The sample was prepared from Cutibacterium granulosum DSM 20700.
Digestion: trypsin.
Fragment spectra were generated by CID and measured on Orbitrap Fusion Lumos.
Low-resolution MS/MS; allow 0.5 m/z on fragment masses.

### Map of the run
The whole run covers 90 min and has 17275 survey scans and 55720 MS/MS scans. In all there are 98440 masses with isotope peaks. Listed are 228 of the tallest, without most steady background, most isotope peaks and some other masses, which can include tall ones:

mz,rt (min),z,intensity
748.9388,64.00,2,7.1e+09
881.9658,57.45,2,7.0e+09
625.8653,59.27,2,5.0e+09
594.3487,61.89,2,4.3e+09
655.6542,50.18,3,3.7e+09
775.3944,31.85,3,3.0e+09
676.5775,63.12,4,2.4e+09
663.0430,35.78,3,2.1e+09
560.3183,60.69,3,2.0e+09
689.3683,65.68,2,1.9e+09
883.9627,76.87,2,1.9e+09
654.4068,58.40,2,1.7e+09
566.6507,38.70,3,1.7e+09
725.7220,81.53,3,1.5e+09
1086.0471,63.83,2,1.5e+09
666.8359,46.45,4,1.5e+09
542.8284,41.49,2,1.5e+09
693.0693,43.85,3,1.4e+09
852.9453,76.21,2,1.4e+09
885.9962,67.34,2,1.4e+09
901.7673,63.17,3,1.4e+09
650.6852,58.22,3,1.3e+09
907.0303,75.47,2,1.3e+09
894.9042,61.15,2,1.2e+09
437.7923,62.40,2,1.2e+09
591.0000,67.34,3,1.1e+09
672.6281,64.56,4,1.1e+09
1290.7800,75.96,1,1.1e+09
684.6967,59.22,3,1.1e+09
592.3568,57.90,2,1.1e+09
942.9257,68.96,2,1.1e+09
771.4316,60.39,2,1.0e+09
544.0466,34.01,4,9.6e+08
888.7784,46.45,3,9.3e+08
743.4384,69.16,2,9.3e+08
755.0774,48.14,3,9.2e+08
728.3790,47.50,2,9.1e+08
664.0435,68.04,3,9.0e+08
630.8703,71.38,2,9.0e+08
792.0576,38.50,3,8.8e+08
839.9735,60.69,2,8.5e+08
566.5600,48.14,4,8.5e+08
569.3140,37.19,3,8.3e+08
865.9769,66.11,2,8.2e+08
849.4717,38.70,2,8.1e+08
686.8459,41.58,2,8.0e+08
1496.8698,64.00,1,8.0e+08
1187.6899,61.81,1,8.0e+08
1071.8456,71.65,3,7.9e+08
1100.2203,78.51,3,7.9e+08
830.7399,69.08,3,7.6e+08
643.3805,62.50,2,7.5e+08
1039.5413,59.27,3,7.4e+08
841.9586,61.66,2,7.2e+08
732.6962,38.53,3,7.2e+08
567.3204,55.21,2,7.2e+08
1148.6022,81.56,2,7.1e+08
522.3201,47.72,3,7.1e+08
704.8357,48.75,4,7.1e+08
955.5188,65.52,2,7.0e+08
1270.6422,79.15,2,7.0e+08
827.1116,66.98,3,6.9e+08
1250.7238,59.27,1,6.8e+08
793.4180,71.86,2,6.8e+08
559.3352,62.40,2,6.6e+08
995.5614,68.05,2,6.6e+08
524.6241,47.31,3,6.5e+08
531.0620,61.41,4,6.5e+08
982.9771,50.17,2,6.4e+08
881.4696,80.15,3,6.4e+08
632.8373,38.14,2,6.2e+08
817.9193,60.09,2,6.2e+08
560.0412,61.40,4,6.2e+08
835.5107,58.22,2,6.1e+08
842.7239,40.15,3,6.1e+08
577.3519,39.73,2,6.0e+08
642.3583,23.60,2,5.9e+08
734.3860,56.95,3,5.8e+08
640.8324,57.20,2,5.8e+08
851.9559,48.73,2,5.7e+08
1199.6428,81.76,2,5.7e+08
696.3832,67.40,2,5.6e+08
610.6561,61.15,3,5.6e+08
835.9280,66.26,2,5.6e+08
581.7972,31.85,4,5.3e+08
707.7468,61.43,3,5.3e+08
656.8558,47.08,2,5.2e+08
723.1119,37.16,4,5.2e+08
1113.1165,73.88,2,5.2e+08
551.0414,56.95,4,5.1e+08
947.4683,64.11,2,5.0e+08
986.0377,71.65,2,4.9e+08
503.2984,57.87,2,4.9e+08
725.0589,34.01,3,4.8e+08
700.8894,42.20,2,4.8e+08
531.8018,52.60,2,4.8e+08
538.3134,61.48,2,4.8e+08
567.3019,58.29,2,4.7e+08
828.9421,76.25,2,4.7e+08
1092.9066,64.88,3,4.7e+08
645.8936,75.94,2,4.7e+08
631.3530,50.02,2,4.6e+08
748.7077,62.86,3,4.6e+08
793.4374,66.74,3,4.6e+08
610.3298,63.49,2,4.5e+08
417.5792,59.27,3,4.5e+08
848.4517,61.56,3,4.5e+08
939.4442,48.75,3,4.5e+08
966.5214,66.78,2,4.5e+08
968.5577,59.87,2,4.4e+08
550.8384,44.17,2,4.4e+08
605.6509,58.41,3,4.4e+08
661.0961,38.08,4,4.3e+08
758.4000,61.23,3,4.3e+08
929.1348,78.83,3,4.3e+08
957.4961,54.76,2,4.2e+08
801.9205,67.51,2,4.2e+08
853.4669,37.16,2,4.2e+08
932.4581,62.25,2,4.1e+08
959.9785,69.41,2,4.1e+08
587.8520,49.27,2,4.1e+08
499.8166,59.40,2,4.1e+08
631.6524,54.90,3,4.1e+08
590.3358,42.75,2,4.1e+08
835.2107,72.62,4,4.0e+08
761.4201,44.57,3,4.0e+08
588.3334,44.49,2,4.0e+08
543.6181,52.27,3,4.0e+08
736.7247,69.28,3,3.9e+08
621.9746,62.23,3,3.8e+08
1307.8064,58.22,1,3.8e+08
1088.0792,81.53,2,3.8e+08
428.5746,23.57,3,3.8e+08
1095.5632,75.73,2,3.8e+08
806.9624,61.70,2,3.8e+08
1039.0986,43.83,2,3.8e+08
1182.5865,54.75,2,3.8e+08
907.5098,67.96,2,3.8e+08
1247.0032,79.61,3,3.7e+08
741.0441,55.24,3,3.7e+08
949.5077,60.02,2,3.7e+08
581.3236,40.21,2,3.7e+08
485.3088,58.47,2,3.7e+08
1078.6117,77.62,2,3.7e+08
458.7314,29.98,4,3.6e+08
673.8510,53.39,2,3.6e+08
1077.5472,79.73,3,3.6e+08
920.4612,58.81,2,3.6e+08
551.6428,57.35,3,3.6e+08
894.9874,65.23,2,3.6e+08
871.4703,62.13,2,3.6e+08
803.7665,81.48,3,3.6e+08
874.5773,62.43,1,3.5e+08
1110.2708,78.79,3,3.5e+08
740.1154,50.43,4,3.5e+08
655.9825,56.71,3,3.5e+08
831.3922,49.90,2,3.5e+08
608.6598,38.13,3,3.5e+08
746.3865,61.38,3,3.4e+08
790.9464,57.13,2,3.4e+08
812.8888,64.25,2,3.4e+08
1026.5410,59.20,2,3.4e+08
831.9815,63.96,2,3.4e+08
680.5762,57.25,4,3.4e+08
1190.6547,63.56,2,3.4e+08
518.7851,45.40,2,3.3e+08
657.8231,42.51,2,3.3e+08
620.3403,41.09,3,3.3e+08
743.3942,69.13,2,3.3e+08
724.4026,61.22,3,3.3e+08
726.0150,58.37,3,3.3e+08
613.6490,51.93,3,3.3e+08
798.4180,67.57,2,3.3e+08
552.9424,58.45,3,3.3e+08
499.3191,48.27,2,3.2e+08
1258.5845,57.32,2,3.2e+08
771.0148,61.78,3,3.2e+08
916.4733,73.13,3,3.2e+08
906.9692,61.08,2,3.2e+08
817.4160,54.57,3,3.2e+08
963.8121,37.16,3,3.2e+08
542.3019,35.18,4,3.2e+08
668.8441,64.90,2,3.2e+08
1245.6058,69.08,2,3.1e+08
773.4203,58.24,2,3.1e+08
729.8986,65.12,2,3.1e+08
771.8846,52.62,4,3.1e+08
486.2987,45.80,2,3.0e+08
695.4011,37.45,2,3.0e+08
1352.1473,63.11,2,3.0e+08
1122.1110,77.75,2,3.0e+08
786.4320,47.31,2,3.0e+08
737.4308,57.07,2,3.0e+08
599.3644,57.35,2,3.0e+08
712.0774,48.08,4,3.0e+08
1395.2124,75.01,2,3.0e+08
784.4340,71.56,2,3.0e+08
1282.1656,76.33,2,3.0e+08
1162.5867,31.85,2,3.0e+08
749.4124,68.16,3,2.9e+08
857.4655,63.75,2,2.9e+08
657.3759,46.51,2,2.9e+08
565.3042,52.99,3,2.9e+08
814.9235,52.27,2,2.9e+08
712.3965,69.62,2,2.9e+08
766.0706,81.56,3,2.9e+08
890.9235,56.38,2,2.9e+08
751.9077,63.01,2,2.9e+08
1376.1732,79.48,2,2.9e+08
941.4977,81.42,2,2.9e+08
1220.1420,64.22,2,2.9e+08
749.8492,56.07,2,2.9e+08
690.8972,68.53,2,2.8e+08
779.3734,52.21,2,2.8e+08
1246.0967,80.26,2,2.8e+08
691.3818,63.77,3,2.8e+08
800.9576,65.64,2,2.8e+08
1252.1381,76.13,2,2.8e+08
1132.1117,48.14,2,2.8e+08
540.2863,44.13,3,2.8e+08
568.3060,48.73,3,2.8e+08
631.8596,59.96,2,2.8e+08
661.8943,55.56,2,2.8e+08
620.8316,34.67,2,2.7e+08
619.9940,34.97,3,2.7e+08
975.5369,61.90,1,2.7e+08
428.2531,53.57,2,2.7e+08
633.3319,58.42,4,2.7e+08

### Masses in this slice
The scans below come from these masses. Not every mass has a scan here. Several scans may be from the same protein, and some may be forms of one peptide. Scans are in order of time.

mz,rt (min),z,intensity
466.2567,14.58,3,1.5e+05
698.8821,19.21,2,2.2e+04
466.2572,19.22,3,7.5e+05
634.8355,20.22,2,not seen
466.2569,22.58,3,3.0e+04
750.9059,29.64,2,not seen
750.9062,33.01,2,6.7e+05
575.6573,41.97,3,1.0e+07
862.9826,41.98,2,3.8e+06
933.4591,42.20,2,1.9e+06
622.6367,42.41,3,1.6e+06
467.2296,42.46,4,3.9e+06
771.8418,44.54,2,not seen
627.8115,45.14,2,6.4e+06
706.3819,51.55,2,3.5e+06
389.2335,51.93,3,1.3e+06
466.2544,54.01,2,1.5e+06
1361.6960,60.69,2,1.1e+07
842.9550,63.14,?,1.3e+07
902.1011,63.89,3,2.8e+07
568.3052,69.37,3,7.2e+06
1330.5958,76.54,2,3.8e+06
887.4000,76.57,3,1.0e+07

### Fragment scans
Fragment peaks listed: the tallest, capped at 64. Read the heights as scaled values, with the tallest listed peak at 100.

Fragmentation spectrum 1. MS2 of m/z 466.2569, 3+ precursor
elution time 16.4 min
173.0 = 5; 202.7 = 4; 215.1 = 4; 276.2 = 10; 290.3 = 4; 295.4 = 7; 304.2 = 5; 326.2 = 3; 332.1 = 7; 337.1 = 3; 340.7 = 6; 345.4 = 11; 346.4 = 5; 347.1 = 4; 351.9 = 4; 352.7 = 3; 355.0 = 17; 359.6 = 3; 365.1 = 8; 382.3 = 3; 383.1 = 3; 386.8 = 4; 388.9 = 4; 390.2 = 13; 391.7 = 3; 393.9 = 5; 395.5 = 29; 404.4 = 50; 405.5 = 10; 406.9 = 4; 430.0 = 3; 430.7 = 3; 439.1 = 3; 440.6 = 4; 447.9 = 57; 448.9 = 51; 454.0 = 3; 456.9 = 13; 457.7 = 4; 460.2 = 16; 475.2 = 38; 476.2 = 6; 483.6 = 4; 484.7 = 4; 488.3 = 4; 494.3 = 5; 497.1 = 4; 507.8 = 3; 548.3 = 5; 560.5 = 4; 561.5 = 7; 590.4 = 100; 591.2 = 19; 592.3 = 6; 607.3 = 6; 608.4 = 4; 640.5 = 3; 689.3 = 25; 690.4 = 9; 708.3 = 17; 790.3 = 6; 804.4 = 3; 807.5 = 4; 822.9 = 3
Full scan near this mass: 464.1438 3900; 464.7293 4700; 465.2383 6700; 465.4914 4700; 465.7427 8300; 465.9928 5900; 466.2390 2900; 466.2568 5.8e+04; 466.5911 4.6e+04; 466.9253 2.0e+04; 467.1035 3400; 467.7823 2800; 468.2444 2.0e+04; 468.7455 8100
Fragment assignments:
y(5): 590.4
b(7)(2+): 404.4
y(4): 475.2
y(7)(2+) or b(7)-H2O(2+): 395.5
y(6): 689.3
y(5) iso1: 591.2
b(6): 708.3
b(6)(2+): 355.0
p-H2O(3+): 460.2
y(6)(2+): 345.4
y(2): 276.2
y(7): 790.3
b(5): 607.3
b(4): 494.3
b(3)-H2O: 347.1
Candidates:
1. KVHELTVDAQTR	very strong
Protein: Cell wall synthesis protein Wag31 (L860_01970, A0A9X5LUY9)

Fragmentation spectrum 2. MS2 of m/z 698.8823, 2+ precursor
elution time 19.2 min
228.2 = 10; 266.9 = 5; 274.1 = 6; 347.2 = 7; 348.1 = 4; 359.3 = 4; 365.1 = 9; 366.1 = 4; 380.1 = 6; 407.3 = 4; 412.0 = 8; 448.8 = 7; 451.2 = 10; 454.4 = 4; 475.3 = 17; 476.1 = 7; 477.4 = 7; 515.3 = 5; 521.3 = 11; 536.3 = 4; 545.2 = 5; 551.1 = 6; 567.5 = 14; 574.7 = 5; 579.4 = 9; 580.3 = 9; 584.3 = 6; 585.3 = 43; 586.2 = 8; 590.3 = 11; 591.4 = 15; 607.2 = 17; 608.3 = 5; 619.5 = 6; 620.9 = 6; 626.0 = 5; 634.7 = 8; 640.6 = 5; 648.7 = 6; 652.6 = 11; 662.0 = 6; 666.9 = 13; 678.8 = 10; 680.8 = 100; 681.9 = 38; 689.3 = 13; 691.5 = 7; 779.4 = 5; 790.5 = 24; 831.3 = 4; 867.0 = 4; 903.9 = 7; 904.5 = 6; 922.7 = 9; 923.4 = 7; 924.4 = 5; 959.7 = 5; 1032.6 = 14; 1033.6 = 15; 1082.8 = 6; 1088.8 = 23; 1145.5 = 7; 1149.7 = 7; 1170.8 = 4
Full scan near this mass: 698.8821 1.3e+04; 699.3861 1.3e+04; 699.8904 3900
Same neutral mass as scan 1, in a different charge state, but 3 min later. Shared peaks include that scan's b(5), y(4) and y(6).
Fragment assignments:
y(10)(2+): 585.3
y(7) or b(7)-NH3: 790.5
y(4): 475.3
b(5): 607.2
y(9): 1032.6
y(6): 689.3
y(5) or b(5)-NH3: 590.3
b(2): 228.2
b(3): 365.1
a(5): 579.4
b(8): 922.7
b(3)-H2O: 347.2
b(6)-NH3: 691.5
b(4)-NH3: 477.4
b(8)-H2O: 904.5
b(5) iso1: 608.3
Candidates:
1. KVHELTVDAQTR	very strong
Protein: Cell wall synthesis protein Wag31 (L860_01970, A0A9X5LUY9)

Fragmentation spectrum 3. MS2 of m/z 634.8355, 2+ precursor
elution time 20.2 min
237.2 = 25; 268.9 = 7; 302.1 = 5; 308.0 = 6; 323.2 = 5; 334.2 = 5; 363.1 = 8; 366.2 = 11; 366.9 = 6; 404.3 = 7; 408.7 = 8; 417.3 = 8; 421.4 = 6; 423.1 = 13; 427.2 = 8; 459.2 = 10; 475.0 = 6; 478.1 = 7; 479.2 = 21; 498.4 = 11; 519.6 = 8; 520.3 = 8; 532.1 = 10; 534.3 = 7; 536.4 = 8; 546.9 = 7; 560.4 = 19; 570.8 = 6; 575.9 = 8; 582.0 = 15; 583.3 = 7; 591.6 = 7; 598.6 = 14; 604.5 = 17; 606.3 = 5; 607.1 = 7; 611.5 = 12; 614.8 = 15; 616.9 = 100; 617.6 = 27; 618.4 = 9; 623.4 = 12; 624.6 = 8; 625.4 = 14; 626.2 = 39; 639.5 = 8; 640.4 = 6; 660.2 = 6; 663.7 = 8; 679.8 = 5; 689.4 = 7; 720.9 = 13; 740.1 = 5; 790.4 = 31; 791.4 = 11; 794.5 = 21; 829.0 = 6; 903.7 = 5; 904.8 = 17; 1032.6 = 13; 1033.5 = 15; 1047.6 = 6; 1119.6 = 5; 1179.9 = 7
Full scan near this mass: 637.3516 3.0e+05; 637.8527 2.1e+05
Relative to scan 1, the neutral mass is about 128.09 Da lighter. Shared peaks include scan 1's y(6) and y(7). Shifted by that mass: that scan's b(4) to 366.2 (b(3) here), b(5) to 479.2 (b(4) here).
Fragment assignments:
p-H2O(2+): 626.2
y(7): 790.4
b(2): 237.2
b(4): 479.2
b(7): 794.5
y(9): 1032.6
b(3): 366.2
y(7) iso1: 791.4
y(6): 689.4
y(3): 404.3
Candidates:
1. VHELTVDAQTR	very strong
Protein: Cell wall synthesis protein Wag31 (L860_01970, A0A9X5LUY9)

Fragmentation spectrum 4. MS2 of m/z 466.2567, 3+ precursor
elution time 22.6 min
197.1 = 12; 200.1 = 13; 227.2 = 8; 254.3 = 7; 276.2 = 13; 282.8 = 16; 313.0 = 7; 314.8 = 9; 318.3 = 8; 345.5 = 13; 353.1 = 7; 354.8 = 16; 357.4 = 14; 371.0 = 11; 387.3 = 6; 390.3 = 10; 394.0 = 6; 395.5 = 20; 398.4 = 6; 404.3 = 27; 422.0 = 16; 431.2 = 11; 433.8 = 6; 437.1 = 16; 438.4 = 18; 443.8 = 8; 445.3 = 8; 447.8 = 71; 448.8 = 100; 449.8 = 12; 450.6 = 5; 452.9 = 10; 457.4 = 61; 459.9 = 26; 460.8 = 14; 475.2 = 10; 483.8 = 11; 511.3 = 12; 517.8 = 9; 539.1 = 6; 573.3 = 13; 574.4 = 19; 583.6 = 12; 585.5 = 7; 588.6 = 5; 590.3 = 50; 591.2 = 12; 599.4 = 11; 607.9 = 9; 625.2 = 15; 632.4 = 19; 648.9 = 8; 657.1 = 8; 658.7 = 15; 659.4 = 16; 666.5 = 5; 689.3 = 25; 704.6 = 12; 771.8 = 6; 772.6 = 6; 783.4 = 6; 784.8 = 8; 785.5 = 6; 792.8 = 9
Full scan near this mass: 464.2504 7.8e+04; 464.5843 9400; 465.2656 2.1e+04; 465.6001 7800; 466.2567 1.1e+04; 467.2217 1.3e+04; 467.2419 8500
The same precursor as scan 1, but 6 min later. Recurring here: scan 1's b(6)(2+), y(2), y(4), y(5) and y(6).
Fragment assignments:
y(5): 590.3
y(3) or b(7)(2+): 404.3
y(6): 689.3
b(6)(2+): 354.8
a(2): 200.1
y(2): 276.2
y(5)-NH3: 573.3
y(5) iso1: 591.2
y(4): 475.2
y(10)(2+): 585.5
Candidates:
1. KVHELTVDAQTR	very strong
Protein: Cell wall synthesis protein Wag31 (L860_01970, A0A9X5LUY9)

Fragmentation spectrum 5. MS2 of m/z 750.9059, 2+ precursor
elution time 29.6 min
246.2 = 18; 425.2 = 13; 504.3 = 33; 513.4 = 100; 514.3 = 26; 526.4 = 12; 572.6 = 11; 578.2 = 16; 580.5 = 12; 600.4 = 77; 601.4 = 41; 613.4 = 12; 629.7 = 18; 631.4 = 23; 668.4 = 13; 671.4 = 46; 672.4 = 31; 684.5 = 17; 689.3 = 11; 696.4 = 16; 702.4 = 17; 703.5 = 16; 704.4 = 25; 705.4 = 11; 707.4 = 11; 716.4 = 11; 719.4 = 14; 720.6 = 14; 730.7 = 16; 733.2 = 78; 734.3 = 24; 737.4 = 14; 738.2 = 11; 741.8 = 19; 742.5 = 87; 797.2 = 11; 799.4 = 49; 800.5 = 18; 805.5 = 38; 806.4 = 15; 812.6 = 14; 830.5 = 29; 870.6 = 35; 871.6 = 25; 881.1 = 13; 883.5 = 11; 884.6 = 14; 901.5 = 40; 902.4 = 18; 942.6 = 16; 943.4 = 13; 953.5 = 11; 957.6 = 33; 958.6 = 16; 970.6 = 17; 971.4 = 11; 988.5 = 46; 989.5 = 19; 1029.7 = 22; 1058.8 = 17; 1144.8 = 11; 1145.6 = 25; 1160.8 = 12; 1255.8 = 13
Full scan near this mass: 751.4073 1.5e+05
Fragment assignments:
y(5): 513.4
y(6): 600.4
y(8): 799.4
b(10): 988.5
y(7): 671.4
b(9): 901.5
y(9): 870.6
y(10): 957.6
b(8): 830.5
y(5) iso1: 514.3
b(6): 631.4
p-H2O(2+): 741.8
b(10) iso1: 989.5
b(9) iso1: 902.4
y(8) iso1: 800.5
y(2): 246.2
b(7)-H2O: 684.5
b(7): 702.4
b(10)-H2O: 970.6
y(10) iso1: 958.6
b(4)-H2O: 425.2
b(13): 1255.8
b(6)-H2O: 613.4
b(5)-H2O: 526.4
y(12)(2+): 580.5
b(9)-H2O: 883.5
b(10)-H2O iso1: 971.4
Candidates:
1. IEVTTSAQASPAVAR	very strong
Protein: Cell wall synthesis protein Wag31 (L860_01970, A0A9X5LUY9)

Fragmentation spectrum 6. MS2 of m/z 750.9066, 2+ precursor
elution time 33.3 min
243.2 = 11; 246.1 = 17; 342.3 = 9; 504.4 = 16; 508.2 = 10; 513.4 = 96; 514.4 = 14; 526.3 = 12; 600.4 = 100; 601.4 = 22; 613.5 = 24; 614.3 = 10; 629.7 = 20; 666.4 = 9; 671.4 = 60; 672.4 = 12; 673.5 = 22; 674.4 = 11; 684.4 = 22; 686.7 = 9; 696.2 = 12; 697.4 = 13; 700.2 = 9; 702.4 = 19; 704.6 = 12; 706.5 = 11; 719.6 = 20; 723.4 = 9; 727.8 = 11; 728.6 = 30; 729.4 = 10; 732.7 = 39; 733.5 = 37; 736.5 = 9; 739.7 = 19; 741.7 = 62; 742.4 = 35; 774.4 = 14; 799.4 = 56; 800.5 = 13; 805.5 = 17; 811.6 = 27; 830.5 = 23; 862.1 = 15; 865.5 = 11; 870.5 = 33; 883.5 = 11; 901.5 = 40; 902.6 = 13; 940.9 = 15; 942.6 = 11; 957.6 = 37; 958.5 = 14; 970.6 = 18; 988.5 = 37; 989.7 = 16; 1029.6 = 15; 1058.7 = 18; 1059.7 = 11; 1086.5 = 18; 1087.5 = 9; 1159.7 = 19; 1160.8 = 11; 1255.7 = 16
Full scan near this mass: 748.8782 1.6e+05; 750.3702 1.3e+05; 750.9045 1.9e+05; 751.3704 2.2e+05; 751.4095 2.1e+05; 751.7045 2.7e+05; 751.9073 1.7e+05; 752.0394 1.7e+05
Same precursor as scan 5, but 4 min later. Recurring here: scan 5's b(13), y(2), y(5), y(6), y(7), y(8), y(9) and y(10).
Fragment assignments:
y(6): 600.4
y(5): 513.4
p-H2O(2+): 741.7
y(7): 671.4
y(8): 799.4
b(9): 901.5
y(10): 957.6
b(10): 988.5
y(9): 870.5
b(6)-H2O: 613.5
b(8): 830.5
y(6) iso1: 601.4
b(7)-H2O: 684.4
b(7): 702.4
y(12): 1159.7
b(10)-H2O: 970.6
y(11): 1058.7
y(2): 246.1
b(10) iso1: 989.7
b(13): 1255.7
y(5) iso1: 514.4
y(10) iso1: 958.5
b(9) iso1: 902.6
y(8) iso1: 800.5
y(7) iso1: 672.4
b(5)-H2O: 526.3
y(11) iso1: 1059.7
b(9)-H2O: 883.5
y(12) iso1: 1160.8
b(2): 243.2
b(6)-H2O iso1: 614.3
b(3): 342.3
Candidates:
1. IEVTTSAQASPAVAR	very strong
Protein: Cell wall synthesis protein Wag31 (L860_01970, A0A9X5LUY9)

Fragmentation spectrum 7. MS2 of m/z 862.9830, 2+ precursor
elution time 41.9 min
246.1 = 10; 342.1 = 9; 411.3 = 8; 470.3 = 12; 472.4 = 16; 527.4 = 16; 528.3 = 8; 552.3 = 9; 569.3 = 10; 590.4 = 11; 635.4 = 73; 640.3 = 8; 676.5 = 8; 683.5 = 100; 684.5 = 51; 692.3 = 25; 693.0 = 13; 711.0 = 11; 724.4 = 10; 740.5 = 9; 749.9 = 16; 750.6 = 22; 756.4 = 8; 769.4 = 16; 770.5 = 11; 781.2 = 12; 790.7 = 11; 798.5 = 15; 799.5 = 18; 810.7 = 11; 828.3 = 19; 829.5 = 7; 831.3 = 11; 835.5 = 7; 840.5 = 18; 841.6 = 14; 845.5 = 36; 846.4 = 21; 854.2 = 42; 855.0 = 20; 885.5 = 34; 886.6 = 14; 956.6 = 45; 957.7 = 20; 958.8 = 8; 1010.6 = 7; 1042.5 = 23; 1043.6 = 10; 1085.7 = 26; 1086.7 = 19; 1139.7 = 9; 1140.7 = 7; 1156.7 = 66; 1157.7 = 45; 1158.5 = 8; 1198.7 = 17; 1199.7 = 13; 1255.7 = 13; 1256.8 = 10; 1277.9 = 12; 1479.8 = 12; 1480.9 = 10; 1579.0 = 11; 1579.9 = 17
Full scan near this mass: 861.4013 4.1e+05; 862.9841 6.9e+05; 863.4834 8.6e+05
Fragment assignments:
y(6): 683.5
y(11): 1156.7
y(6) iso1: 684.5
y(9): 956.6
y(11) iso1: 1157.7
p-H2O(2+): 854.2
y(8): 885.5
y(10): 1085.7
b(10): 1042.5
y(9) iso1: 957.7
y(10) iso1: 1086.7
b(8): 840.5
b(11): 1198.7
y(14)(2+): 749.9
b(7): 769.4
y(5): 527.4
y(7): 798.5
y(8) iso1: 886.6
b(11) iso1: 1199.7
y(12): 1255.7
b(14): 1479.8
b(4): 470.3
b(15): 1579.0
y(2): 246.1
y(12) iso1: 1256.8
b(14) iso1: 1480.9
b(10) iso1: 1043.6
b(5): 569.3
b(5)-NH3: 552.3
b(3): 342.1
y(11)-NH3: 1139.7
b(14)(2+): 740.5
b(6): 640.3
y(11)-NH3 iso1: 1140.7
Candidates:
1. LLDQVAEASDRPLAVK	very strong
Protein: Acetyltransferase, GNAT family protein (H641_05555, U1GER7)

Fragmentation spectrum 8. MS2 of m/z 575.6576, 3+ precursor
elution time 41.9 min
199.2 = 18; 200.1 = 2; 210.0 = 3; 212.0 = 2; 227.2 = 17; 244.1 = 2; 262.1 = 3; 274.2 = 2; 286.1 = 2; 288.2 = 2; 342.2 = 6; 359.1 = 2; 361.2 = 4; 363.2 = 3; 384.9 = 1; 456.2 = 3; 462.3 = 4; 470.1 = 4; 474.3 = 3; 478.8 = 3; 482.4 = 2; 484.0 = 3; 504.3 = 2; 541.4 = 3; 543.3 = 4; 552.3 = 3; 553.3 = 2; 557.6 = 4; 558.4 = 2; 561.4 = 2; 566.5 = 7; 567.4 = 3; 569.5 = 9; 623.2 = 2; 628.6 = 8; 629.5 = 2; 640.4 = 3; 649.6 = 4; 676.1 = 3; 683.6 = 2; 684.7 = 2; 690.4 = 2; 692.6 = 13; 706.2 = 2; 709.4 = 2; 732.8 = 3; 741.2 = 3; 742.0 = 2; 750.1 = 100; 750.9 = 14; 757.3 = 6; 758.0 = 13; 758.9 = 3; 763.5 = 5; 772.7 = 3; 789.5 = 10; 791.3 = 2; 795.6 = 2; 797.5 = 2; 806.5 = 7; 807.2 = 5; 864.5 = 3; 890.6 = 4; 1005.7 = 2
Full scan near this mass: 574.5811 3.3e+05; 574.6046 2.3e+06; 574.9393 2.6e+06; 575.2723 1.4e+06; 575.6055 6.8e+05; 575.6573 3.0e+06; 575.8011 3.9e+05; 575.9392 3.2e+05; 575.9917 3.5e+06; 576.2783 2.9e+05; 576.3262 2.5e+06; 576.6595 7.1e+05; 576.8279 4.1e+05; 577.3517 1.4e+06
Same neutral mass as scan 7, in a different charge state and at about the same time. The peaks in common include that scan's b(3), b(5), b(6) and y(14)(2+).
Fragment assignments:
y(14)(2+): 750.1
a(2): 199.2
b(2): 227.2
y(13)(2+): 692.6
b(5): 569.5
y(12)(2+): 628.6
y(15)(2+): 806.5
b(3): 342.2
y(10)(2+): 543.3
b(5)-NH3: 552.3
y(9)(2+): 478.8
b(6): 640.4
Candidates:
1. LLDQVAEASDRPLAVK	very strong
Protein: Acetyltransferase, GNAT family protein (H641_05555, U1GER7)

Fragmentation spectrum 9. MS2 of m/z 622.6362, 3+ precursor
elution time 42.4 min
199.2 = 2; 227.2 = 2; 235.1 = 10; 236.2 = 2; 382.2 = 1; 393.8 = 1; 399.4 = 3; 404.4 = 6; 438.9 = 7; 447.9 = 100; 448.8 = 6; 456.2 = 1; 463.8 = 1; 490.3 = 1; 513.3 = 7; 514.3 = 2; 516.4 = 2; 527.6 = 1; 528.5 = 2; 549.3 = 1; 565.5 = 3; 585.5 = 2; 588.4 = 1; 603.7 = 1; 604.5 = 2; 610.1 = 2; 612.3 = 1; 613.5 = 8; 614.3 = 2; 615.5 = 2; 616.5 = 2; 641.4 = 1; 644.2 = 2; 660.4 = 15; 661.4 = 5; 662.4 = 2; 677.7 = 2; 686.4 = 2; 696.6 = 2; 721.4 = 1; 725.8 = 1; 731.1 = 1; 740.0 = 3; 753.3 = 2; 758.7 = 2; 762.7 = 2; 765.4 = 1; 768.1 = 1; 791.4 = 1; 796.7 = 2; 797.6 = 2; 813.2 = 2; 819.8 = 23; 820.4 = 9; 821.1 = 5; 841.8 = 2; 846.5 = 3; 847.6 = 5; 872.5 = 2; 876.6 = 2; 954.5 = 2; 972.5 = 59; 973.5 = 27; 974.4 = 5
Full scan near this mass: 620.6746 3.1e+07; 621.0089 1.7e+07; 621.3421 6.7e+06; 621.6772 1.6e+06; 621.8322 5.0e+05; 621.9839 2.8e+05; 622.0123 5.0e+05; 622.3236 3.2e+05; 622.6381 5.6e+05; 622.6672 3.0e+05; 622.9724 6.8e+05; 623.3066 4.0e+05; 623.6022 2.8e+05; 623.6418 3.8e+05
Fragment assignments:
y(8)(2+): 447.9
b(9): 972.5
b(9) iso1: 973.5
y(6): 660.4
y(11)(2+): 613.5
y(5): 513.3
y(6) iso1: 661.4
y(7)(2+): 399.4
b(16)(2+): 846.5
y(7): 797.6
y(5) iso1: 514.3
Candidates:
1. LAFDGHESDPHFGPLAR	very strong
Protein: Acetyltransferase, GNAT family protein (H641_05555, U1GER7)

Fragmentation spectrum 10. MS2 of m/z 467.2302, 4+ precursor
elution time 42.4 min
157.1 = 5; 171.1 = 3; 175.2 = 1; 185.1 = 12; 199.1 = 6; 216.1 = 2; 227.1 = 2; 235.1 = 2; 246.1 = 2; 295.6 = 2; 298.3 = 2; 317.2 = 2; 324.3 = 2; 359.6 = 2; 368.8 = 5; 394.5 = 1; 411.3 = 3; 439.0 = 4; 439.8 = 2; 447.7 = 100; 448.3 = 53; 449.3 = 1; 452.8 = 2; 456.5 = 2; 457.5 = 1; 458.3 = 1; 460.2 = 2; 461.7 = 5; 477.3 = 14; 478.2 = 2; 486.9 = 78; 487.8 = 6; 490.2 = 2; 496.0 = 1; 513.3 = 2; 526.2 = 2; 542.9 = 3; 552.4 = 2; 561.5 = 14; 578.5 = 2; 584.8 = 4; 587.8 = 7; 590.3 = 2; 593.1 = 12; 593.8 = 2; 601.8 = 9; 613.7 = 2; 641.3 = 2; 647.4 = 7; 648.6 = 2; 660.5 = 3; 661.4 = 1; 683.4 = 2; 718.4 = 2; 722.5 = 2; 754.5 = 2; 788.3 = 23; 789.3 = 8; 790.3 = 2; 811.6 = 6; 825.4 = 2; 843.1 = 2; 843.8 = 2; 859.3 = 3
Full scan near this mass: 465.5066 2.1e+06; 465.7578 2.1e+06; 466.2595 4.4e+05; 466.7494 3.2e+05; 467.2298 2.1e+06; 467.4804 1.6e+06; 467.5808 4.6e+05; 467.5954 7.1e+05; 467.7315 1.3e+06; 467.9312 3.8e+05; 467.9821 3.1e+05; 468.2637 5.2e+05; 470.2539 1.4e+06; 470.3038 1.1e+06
Fragment assignments:
y(8)(2+): 447.7
b(9)(2+): 486.9
y(15)(3+): 561.5
b(2): 185.1
y(6): 660.5
b(6): 641.3
y(2): 246.1
y(6) iso1: 661.4
Candidates:
1. LAFDGHESDPHFGPLAR	very strong
Protein: Acetyltransferase, GNAT family protein (H641_05555, U1GER7)

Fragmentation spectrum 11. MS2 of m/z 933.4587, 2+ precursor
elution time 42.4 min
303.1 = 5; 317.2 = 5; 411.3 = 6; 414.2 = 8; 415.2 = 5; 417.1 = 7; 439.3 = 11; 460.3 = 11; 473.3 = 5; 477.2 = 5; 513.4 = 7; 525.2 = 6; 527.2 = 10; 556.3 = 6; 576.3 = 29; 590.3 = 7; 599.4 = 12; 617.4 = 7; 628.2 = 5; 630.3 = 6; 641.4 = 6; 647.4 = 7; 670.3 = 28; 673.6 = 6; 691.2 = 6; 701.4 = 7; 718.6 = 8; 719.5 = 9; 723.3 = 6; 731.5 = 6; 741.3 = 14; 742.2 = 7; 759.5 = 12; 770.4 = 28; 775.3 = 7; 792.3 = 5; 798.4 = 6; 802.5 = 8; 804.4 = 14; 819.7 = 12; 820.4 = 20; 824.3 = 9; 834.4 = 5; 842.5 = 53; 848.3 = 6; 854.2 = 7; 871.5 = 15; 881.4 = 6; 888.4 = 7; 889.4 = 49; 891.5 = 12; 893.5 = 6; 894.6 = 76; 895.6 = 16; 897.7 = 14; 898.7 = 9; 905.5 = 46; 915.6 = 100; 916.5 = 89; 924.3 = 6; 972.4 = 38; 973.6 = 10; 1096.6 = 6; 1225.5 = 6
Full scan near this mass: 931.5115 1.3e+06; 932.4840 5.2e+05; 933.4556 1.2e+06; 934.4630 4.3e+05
Fragment assignments:
y(8): 894.6
b(9): 972.4
b(7): 770.4
y(8) iso1: 895.6
y(4)-NH3: 439.3
b(9) iso1: 973.6
y(5): 513.4
b(6): 641.4
y(11): 1225.5
y(10): 1096.6
Candidates:
1. LAFDGHESDPHFGPLAR	strong
Protein: Acetyltransferase, GNAT family protein (H641_05555, U1GER7)

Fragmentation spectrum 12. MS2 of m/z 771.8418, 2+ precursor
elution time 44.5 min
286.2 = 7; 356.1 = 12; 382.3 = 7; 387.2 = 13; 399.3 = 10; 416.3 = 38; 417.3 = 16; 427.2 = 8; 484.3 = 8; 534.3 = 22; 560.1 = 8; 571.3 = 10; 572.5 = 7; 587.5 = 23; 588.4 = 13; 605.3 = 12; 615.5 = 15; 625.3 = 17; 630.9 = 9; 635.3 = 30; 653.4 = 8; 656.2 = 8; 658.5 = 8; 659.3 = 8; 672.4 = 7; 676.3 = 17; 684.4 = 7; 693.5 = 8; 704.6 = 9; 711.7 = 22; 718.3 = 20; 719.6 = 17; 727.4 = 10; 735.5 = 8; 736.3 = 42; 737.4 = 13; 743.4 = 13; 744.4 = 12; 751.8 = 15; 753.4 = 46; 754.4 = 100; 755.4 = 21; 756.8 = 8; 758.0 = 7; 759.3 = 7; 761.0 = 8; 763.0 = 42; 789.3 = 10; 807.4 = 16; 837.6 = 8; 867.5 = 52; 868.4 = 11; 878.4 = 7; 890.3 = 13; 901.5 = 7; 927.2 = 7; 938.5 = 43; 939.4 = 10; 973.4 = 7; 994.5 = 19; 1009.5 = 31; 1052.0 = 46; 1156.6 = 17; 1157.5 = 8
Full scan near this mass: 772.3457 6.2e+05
Fragment assignments:
y(7): 867.5
y(8): 938.5
y(6): 736.3
p-H2O(2+): 763.0
y(9): 1009.5
y(5): 635.3
b(5): 534.3
y(6)-H2O: 718.3
b(7): 676.3
y(10): 1156.6
b(8): 807.4
b(4): 387.2
y(6) iso1: 737.4
b(6): 605.3
y(7) iso1: 868.4
y(8) iso1: 939.4
b(7)-H2O: 658.5
y(10) iso1: 1157.5
Candidates:
1. VDATFAAMTDESER	very strong
Protein: Cell wall synthesis protein Wag31 (L860_01970, A0A9X5LUY9)

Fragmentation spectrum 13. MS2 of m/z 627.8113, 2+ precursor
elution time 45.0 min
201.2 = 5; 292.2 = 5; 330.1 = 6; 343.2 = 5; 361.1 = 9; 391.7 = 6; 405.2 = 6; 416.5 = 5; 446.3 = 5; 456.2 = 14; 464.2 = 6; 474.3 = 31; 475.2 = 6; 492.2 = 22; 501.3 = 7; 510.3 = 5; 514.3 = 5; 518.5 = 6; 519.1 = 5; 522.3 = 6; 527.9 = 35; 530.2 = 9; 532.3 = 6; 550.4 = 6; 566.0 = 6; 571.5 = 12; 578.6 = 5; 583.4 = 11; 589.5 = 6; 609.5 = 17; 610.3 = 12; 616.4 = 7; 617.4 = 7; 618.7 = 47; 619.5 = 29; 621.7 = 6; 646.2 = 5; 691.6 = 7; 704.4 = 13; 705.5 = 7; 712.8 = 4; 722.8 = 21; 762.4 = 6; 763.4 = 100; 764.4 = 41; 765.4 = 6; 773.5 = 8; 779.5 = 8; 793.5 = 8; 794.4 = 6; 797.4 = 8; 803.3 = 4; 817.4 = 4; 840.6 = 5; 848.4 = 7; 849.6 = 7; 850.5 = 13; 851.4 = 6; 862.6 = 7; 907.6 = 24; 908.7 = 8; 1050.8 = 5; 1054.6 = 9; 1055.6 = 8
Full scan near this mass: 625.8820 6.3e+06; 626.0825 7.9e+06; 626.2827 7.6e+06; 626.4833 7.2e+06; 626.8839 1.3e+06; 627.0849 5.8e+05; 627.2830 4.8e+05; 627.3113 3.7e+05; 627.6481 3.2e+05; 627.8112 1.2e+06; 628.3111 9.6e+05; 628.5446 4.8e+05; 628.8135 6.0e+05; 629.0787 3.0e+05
Fragment assignments:
y(7): 763.4
p-H2O(2+): 618.7
y(7) iso1: 764.4
y(10)(2+): 527.9
b(5)-H2O: 474.3
y(9): 907.6
b(5): 492.2
y(5): 609.5
y(8): 850.5
y(11)(2+): 571.5
y(10): 1054.6
y(9) iso1: 908.7
y(4): 522.3
a(5): 464.2
b(5)-H2O iso1: 475.2
b(4): 405.2
y(8) iso1: 851.4
b(2): 201.2
Candidates:
1. ISFGSPGSFAER	very strong
Protein: Acetyltransferase, GNAT family protein (H641_05555, U1GER7)

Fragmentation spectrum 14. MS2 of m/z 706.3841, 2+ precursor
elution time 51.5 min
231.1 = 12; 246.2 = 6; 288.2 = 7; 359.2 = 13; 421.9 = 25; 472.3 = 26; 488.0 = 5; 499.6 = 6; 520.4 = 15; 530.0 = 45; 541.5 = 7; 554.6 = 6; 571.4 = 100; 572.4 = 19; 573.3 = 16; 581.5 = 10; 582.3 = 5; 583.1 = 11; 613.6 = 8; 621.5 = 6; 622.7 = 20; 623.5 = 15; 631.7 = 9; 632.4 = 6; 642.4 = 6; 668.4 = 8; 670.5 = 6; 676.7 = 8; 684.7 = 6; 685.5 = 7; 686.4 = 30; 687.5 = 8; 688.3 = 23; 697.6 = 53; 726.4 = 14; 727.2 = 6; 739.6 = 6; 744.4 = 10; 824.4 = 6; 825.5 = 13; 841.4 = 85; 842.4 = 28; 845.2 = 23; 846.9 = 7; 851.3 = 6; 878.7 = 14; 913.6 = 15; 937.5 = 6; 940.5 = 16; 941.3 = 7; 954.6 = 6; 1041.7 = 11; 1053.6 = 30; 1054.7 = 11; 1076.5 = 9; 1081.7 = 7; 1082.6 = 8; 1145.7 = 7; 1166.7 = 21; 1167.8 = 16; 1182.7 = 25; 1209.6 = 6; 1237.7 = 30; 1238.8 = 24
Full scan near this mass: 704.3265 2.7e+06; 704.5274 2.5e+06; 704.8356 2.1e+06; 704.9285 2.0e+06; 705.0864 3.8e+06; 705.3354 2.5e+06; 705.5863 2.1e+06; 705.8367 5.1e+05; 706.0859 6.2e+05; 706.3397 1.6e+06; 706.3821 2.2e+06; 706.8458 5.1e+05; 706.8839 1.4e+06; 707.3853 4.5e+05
Fragment assignments:
y(5): 571.4
b(7): 841.4
p-H2O(2+): 697.6
y(9)(2+): 530.0
b(11): 1237.7
y(6): 686.4
b(9): 1053.6
b(7) iso1: 842.4
y(4): 472.3
y(7)(2+): 421.9
b(11) iso1: 1238.8
b(10): 1166.7
y(5) iso1: 572.4
b(8): 940.5
b(10) iso1: 1167.8
b(6): 726.4
y(3): 359.2
y(7)-NH3: 825.5
b(9) iso1: 1054.7
y(6)-H2O: 668.4
y(6) iso1: 687.5
b(8) iso1: 941.3
b(6) iso1: 727.2
b(7)-NH3: 824.4
y(8)-NH3: 954.6
y(2): 246.2
a(11): 1209.6
Candidates:
1. [-17.0265]-QLESERDVLLAR	very strong
Protein: Cell wall synthesis protein Wag31 (L860_01970, A0A9X5LUY9)

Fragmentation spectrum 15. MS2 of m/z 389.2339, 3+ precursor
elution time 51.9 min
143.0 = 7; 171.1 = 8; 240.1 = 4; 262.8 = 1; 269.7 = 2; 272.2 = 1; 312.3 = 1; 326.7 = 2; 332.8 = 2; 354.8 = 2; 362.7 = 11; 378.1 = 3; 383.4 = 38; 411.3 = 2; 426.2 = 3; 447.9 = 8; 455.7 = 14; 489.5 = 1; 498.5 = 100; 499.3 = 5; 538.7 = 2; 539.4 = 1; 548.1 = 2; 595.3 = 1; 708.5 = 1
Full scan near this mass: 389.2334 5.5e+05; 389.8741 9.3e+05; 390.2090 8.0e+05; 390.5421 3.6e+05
Fragment assignments:
y(8)(2+): 498.5
p-H2O(3+): 383.4
b(2): 171.1
y(7)(2+): 447.9
a(2): 143.0
b(7)(2+): 378.1
y(8)(3+): 332.8
y(6)(2+): 354.8
y(3): 411.3
y(6): 708.5
Candidates:
1. AVTWLALVHR	very strong
Protein: Acetyltransferase, GNAT family protein (H641_05555, U1GER7)

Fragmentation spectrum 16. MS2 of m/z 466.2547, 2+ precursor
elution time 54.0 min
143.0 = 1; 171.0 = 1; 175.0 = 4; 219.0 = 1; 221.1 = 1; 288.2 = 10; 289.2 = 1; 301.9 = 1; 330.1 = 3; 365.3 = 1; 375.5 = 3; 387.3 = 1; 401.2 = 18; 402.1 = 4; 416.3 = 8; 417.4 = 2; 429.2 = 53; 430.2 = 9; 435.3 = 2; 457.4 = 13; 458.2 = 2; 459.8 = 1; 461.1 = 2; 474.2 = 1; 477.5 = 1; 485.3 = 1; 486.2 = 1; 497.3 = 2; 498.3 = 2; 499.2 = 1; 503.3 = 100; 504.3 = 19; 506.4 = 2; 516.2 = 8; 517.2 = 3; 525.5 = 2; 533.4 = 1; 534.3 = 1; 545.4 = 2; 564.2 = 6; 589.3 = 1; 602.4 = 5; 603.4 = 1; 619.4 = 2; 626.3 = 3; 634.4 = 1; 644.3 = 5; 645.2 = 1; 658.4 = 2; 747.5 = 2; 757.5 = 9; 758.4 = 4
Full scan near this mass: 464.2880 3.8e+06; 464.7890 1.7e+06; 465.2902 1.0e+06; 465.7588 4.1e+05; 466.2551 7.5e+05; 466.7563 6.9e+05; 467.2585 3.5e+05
Fragment assignments:
y(4): 503.3
b(4): 429.2
y(4) iso1: 504.3
a(4): 401.2
p-H2O(2+): 457.4
y(2): 288.2
b(4) iso1: 430.2
b(7): 757.5
y(3): 416.3
b(5): 516.2
y(5): 602.4
b(6): 644.3
y(1): 175.0
b(7) iso1: 758.4
b(3): 330.1
y(6)(2+): 375.5
b(6)-H2O: 626.3
b(5) iso1: 517.2
y(3) iso1: 417.4
b(6) iso1: 645.2
y(5) iso1: 603.4
Candidates:
1. [-17.0265]-QAFVSQLR	very strong
Protein: Cell wall synthesis protein Wag31 (L860_01970, A0A9X5LUY9)

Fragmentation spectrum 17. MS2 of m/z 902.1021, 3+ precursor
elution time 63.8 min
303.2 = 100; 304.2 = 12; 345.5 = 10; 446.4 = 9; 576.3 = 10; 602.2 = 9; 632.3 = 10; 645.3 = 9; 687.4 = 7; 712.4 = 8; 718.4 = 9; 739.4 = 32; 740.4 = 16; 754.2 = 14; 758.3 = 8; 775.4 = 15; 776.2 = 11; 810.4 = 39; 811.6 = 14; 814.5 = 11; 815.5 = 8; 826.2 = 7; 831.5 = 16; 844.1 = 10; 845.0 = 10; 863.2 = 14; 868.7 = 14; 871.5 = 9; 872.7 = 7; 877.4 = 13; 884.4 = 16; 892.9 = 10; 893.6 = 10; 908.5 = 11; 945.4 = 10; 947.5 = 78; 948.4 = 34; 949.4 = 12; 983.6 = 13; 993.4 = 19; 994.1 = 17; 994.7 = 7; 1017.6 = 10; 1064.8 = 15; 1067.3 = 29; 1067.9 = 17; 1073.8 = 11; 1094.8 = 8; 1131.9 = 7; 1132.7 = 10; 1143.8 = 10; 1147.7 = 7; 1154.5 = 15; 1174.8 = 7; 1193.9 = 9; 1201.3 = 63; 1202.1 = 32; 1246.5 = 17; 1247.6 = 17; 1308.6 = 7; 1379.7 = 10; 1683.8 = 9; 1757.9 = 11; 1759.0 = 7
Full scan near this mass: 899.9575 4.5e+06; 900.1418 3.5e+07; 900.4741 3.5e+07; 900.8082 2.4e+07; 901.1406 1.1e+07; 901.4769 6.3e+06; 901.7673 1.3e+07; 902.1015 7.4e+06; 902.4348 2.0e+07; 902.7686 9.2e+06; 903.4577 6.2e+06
Fragment assignments:
y(2): 303.2
y(8): 947.5
b(22)(2+): 1201.3
y(7): 810.4
y(8) iso1: 948.4
y(6): 739.4
y(19)(2+): 1067.3
y(18)(2+): 993.4
y(22)(2+): 1246.5
y(22)(3+): 831.5
y(6) iso1: 740.4
b(10): 1154.5
b(7) or y(14)(2+): 775.4
b(19)(2+): 1064.8
y(7) iso1: 811.6
y(16)(2+): 908.5
y(15)(2+) or b(23)(3+): 844.1
b(21)(2+): 1143.8
y(12): 1379.7
b(17)(3+): 632.3
y(5): 576.3
b(9): 1017.6
b(8)-NH3: 871.5
b(6): 718.4
b(7)-NH3: 758.3
y(20)(2+): 1131.9
y(10): 1147.7
Candidates:
1. VLNDEFGIEHGIMTTVHAYTGDQR at M+1	strong
Protein: Glyceraldehyde-3-phosphate dehydrogenase (H641_06730, U1EWK7)

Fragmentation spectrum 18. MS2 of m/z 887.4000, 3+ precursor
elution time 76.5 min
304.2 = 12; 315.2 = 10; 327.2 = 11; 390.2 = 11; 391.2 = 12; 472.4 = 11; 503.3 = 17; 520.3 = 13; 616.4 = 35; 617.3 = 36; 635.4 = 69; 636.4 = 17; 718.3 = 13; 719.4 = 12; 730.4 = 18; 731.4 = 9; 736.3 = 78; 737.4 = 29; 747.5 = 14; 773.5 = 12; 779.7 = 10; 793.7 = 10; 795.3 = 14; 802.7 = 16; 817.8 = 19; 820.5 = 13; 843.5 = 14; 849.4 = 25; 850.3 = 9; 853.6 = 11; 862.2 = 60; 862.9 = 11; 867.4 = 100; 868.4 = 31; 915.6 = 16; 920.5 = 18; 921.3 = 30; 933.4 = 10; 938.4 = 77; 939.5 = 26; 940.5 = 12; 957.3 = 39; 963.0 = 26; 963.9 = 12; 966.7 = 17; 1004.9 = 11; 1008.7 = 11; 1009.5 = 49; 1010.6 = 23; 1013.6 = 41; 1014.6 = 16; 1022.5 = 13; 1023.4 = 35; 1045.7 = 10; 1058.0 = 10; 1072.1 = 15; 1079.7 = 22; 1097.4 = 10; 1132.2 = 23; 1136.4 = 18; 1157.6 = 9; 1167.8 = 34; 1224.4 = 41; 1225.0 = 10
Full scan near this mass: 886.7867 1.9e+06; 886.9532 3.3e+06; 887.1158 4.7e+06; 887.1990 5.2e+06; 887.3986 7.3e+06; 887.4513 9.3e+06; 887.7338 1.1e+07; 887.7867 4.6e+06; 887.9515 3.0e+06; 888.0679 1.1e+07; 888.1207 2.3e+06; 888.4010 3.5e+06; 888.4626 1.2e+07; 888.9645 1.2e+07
Relative to scan 12, this peptide measures about 1117.51 Da heavier. Shared peaks include scan 12's y(5), y(6), y(7), y(8) and y(9).
Fragment assignments:
y(7): 867.4
y(6): 736.3
y(8): 938.4
y(5): 635.4
b(16)(2+): 862.2
y(9): 1009.5
b(19)(2+): 1013.6
y(17)(2+): 957.3
y(5)-H2O: 617.3
y(7) iso1: 868.4
y(6) iso1: 737.4
b(18)(2+): 963.0
y(8) iso1: 939.5
y(7)-H2O: 849.4
y(9) iso1: 1010.6
y(8)-H2O: 920.5
b(7)-H2O: 730.4
y(4)-NH3: 503.3
y(5) iso1: 636.4
y(4): 520.3
y(2): 304.2
y(3): 391.2
b(7)-H2O iso1: 731.4
Candidates:
1. AAEVDDFVDRVDATFAAMTDESER	strong
Protein: Cell wall synthesis protein Wag31 (L860_01970, A0A9X5LUY9)

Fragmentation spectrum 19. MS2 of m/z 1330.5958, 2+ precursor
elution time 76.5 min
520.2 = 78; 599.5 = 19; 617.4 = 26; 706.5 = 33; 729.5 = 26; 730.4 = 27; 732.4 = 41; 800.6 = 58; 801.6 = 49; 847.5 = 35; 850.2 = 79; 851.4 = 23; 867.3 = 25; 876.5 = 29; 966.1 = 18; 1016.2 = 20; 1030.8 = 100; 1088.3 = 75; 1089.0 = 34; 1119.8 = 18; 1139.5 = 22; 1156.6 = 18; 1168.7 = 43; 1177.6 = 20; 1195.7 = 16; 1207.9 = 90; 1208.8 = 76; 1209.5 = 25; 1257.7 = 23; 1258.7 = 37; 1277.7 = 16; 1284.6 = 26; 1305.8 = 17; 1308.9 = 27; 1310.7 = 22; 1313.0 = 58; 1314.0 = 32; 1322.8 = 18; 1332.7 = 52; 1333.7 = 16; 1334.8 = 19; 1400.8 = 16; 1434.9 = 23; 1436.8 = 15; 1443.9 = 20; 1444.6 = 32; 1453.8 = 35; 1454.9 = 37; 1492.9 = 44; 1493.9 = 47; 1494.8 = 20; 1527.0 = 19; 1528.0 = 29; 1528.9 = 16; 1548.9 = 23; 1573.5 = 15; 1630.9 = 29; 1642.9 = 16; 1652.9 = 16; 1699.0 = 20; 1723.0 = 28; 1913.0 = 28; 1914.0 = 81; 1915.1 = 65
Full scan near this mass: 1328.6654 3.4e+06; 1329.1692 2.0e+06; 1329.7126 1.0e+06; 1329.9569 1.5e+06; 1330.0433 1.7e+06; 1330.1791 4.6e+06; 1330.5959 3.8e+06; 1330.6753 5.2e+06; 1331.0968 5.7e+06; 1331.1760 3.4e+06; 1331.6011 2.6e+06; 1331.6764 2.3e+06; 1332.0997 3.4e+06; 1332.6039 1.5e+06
Against scan 12, this peptide measures about 1117.51 Da heavier. The peaks in common include that scan's y(7) and y(10). Moved by the same mass: that scan's b(6) to 1723.0 (b(16) here).
Fragment assignments:
y(18)(2+): 1030.8
y(15)(2+): 850.2
y(4): 520.2
y(19)(2+): 1088.3
b(12): 1332.7
b(8): 847.5
b(16): 1723.0
y(17): 1913.0
b(7)-H2O: 730.4
y(7): 867.3
y(11): 1257.7
y(10)-NH3: 1139.5
y(12)-H2O: 1310.7
y(15): 1699.0
y(10): 1156.6
b(12) iso1: 1333.7
Candidates:
1. AAEVDDFVDRVDATFAAMTDESER	very strong
Protein: Cell wall synthesis protein Wag31 (L860_01970, A0A9X5LUY9)

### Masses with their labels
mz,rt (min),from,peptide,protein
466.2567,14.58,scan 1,KVHELTVDAQTR,Cell wall synthesis protein Wag31 (A0A9X5LUY9)
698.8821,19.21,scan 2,KVHELTVDAQTR,Cell wall synthesis protein Wag31 (A0A9X5LUY9)
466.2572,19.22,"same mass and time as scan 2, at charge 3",KVHELTVDAQTR,Cell wall synthesis protein Wag31 (A0A9X5LUY9)
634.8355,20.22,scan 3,VHELTVDAQTR,Cell wall synthesis protein Wag31 (A0A9X5LUY9)
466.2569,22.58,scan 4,KVHELTVDAQTR,Cell wall synthesis protein Wag31 (A0A9X5LUY9)
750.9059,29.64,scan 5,IEVTTSAQASPAVAR,Cell wall synthesis protein Wag31 (A0A9X5LUY9)
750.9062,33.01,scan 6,IEVTTSAQASPAVAR,Cell wall synthesis protein Wag31 (A0A9X5LUY9)
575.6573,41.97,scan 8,LLDQVAEASDRPLAVK,"Acetyltransferase, GNAT family protein (U1GER7)"
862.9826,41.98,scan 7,LLDQVAEASDRPLAVK,"Acetyltransferase, GNAT family protein (U1GER7)"
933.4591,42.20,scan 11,LAFDGHESDPHFGPLAR,"Acetyltransferase, GNAT family protein (U1GER7)"
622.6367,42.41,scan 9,LAFDGHESDPHFGPLAR,"Acetyltransferase, GNAT family protein (U1GER7)"
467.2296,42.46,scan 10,LAFDGHESDPHFGPLAR,"Acetyltransferase, GNAT family protein (U1GER7)"
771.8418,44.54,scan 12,VDATFAAMTDESER,Cell wall synthesis protein Wag31 (A0A9X5LUY9)
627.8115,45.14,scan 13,ISFGSPGSFAER,"Acetyltransferase, GNAT family protein (U1GER7)"
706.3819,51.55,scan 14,[-17.0265]-QLESERDVLLAR,Cell wall synthesis protein Wag31 (A0A9X5LUY9)
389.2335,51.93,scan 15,AVTWLALVHR,"Acetyltransferase, GNAT family protein (U1GER7)"
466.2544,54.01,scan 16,[-17.0265]-QAFVSQLR,Cell wall synthesis protein Wag31 (A0A9X5LUY9)
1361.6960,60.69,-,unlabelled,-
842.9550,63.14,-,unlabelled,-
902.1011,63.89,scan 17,VLNDEFGIEHGIMTTVHAYTGDQR at M+1,Glyceraldehyde-3-phosphate dehydrogenase (U1EWK7)
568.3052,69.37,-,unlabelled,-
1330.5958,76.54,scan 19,AAEVDDFVDRVDATFAAMTDESER,Cell wall synthesis protein Wag31 (A0A9X5LUY9)
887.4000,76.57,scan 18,AAEVDDFVDRVDATFAAMTDESER,Cell wall synthesis protein Wag31 (A0A9X5LUY9)

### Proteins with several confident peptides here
- Scans 1, 2, 3, 4, 5, 6, 12, 14, 16, 18 and 19: 7 peptides of Cell wall synthesis protein Wag31 (L860_01970, A0A9X5LUY9). These scans cover residues 25-48, 152-166, 196-207, 247-258 and 271-278 of its 328 residues.
- Scans 7, 8, 9, 10, 11, 13 and 15: 4 peptides of Acetyltransferase, GNAT family protein (H641_05555, U1GER7). These scans cover residues 18-29, 50-59, 81-96 and 251-267 of its 287 residues.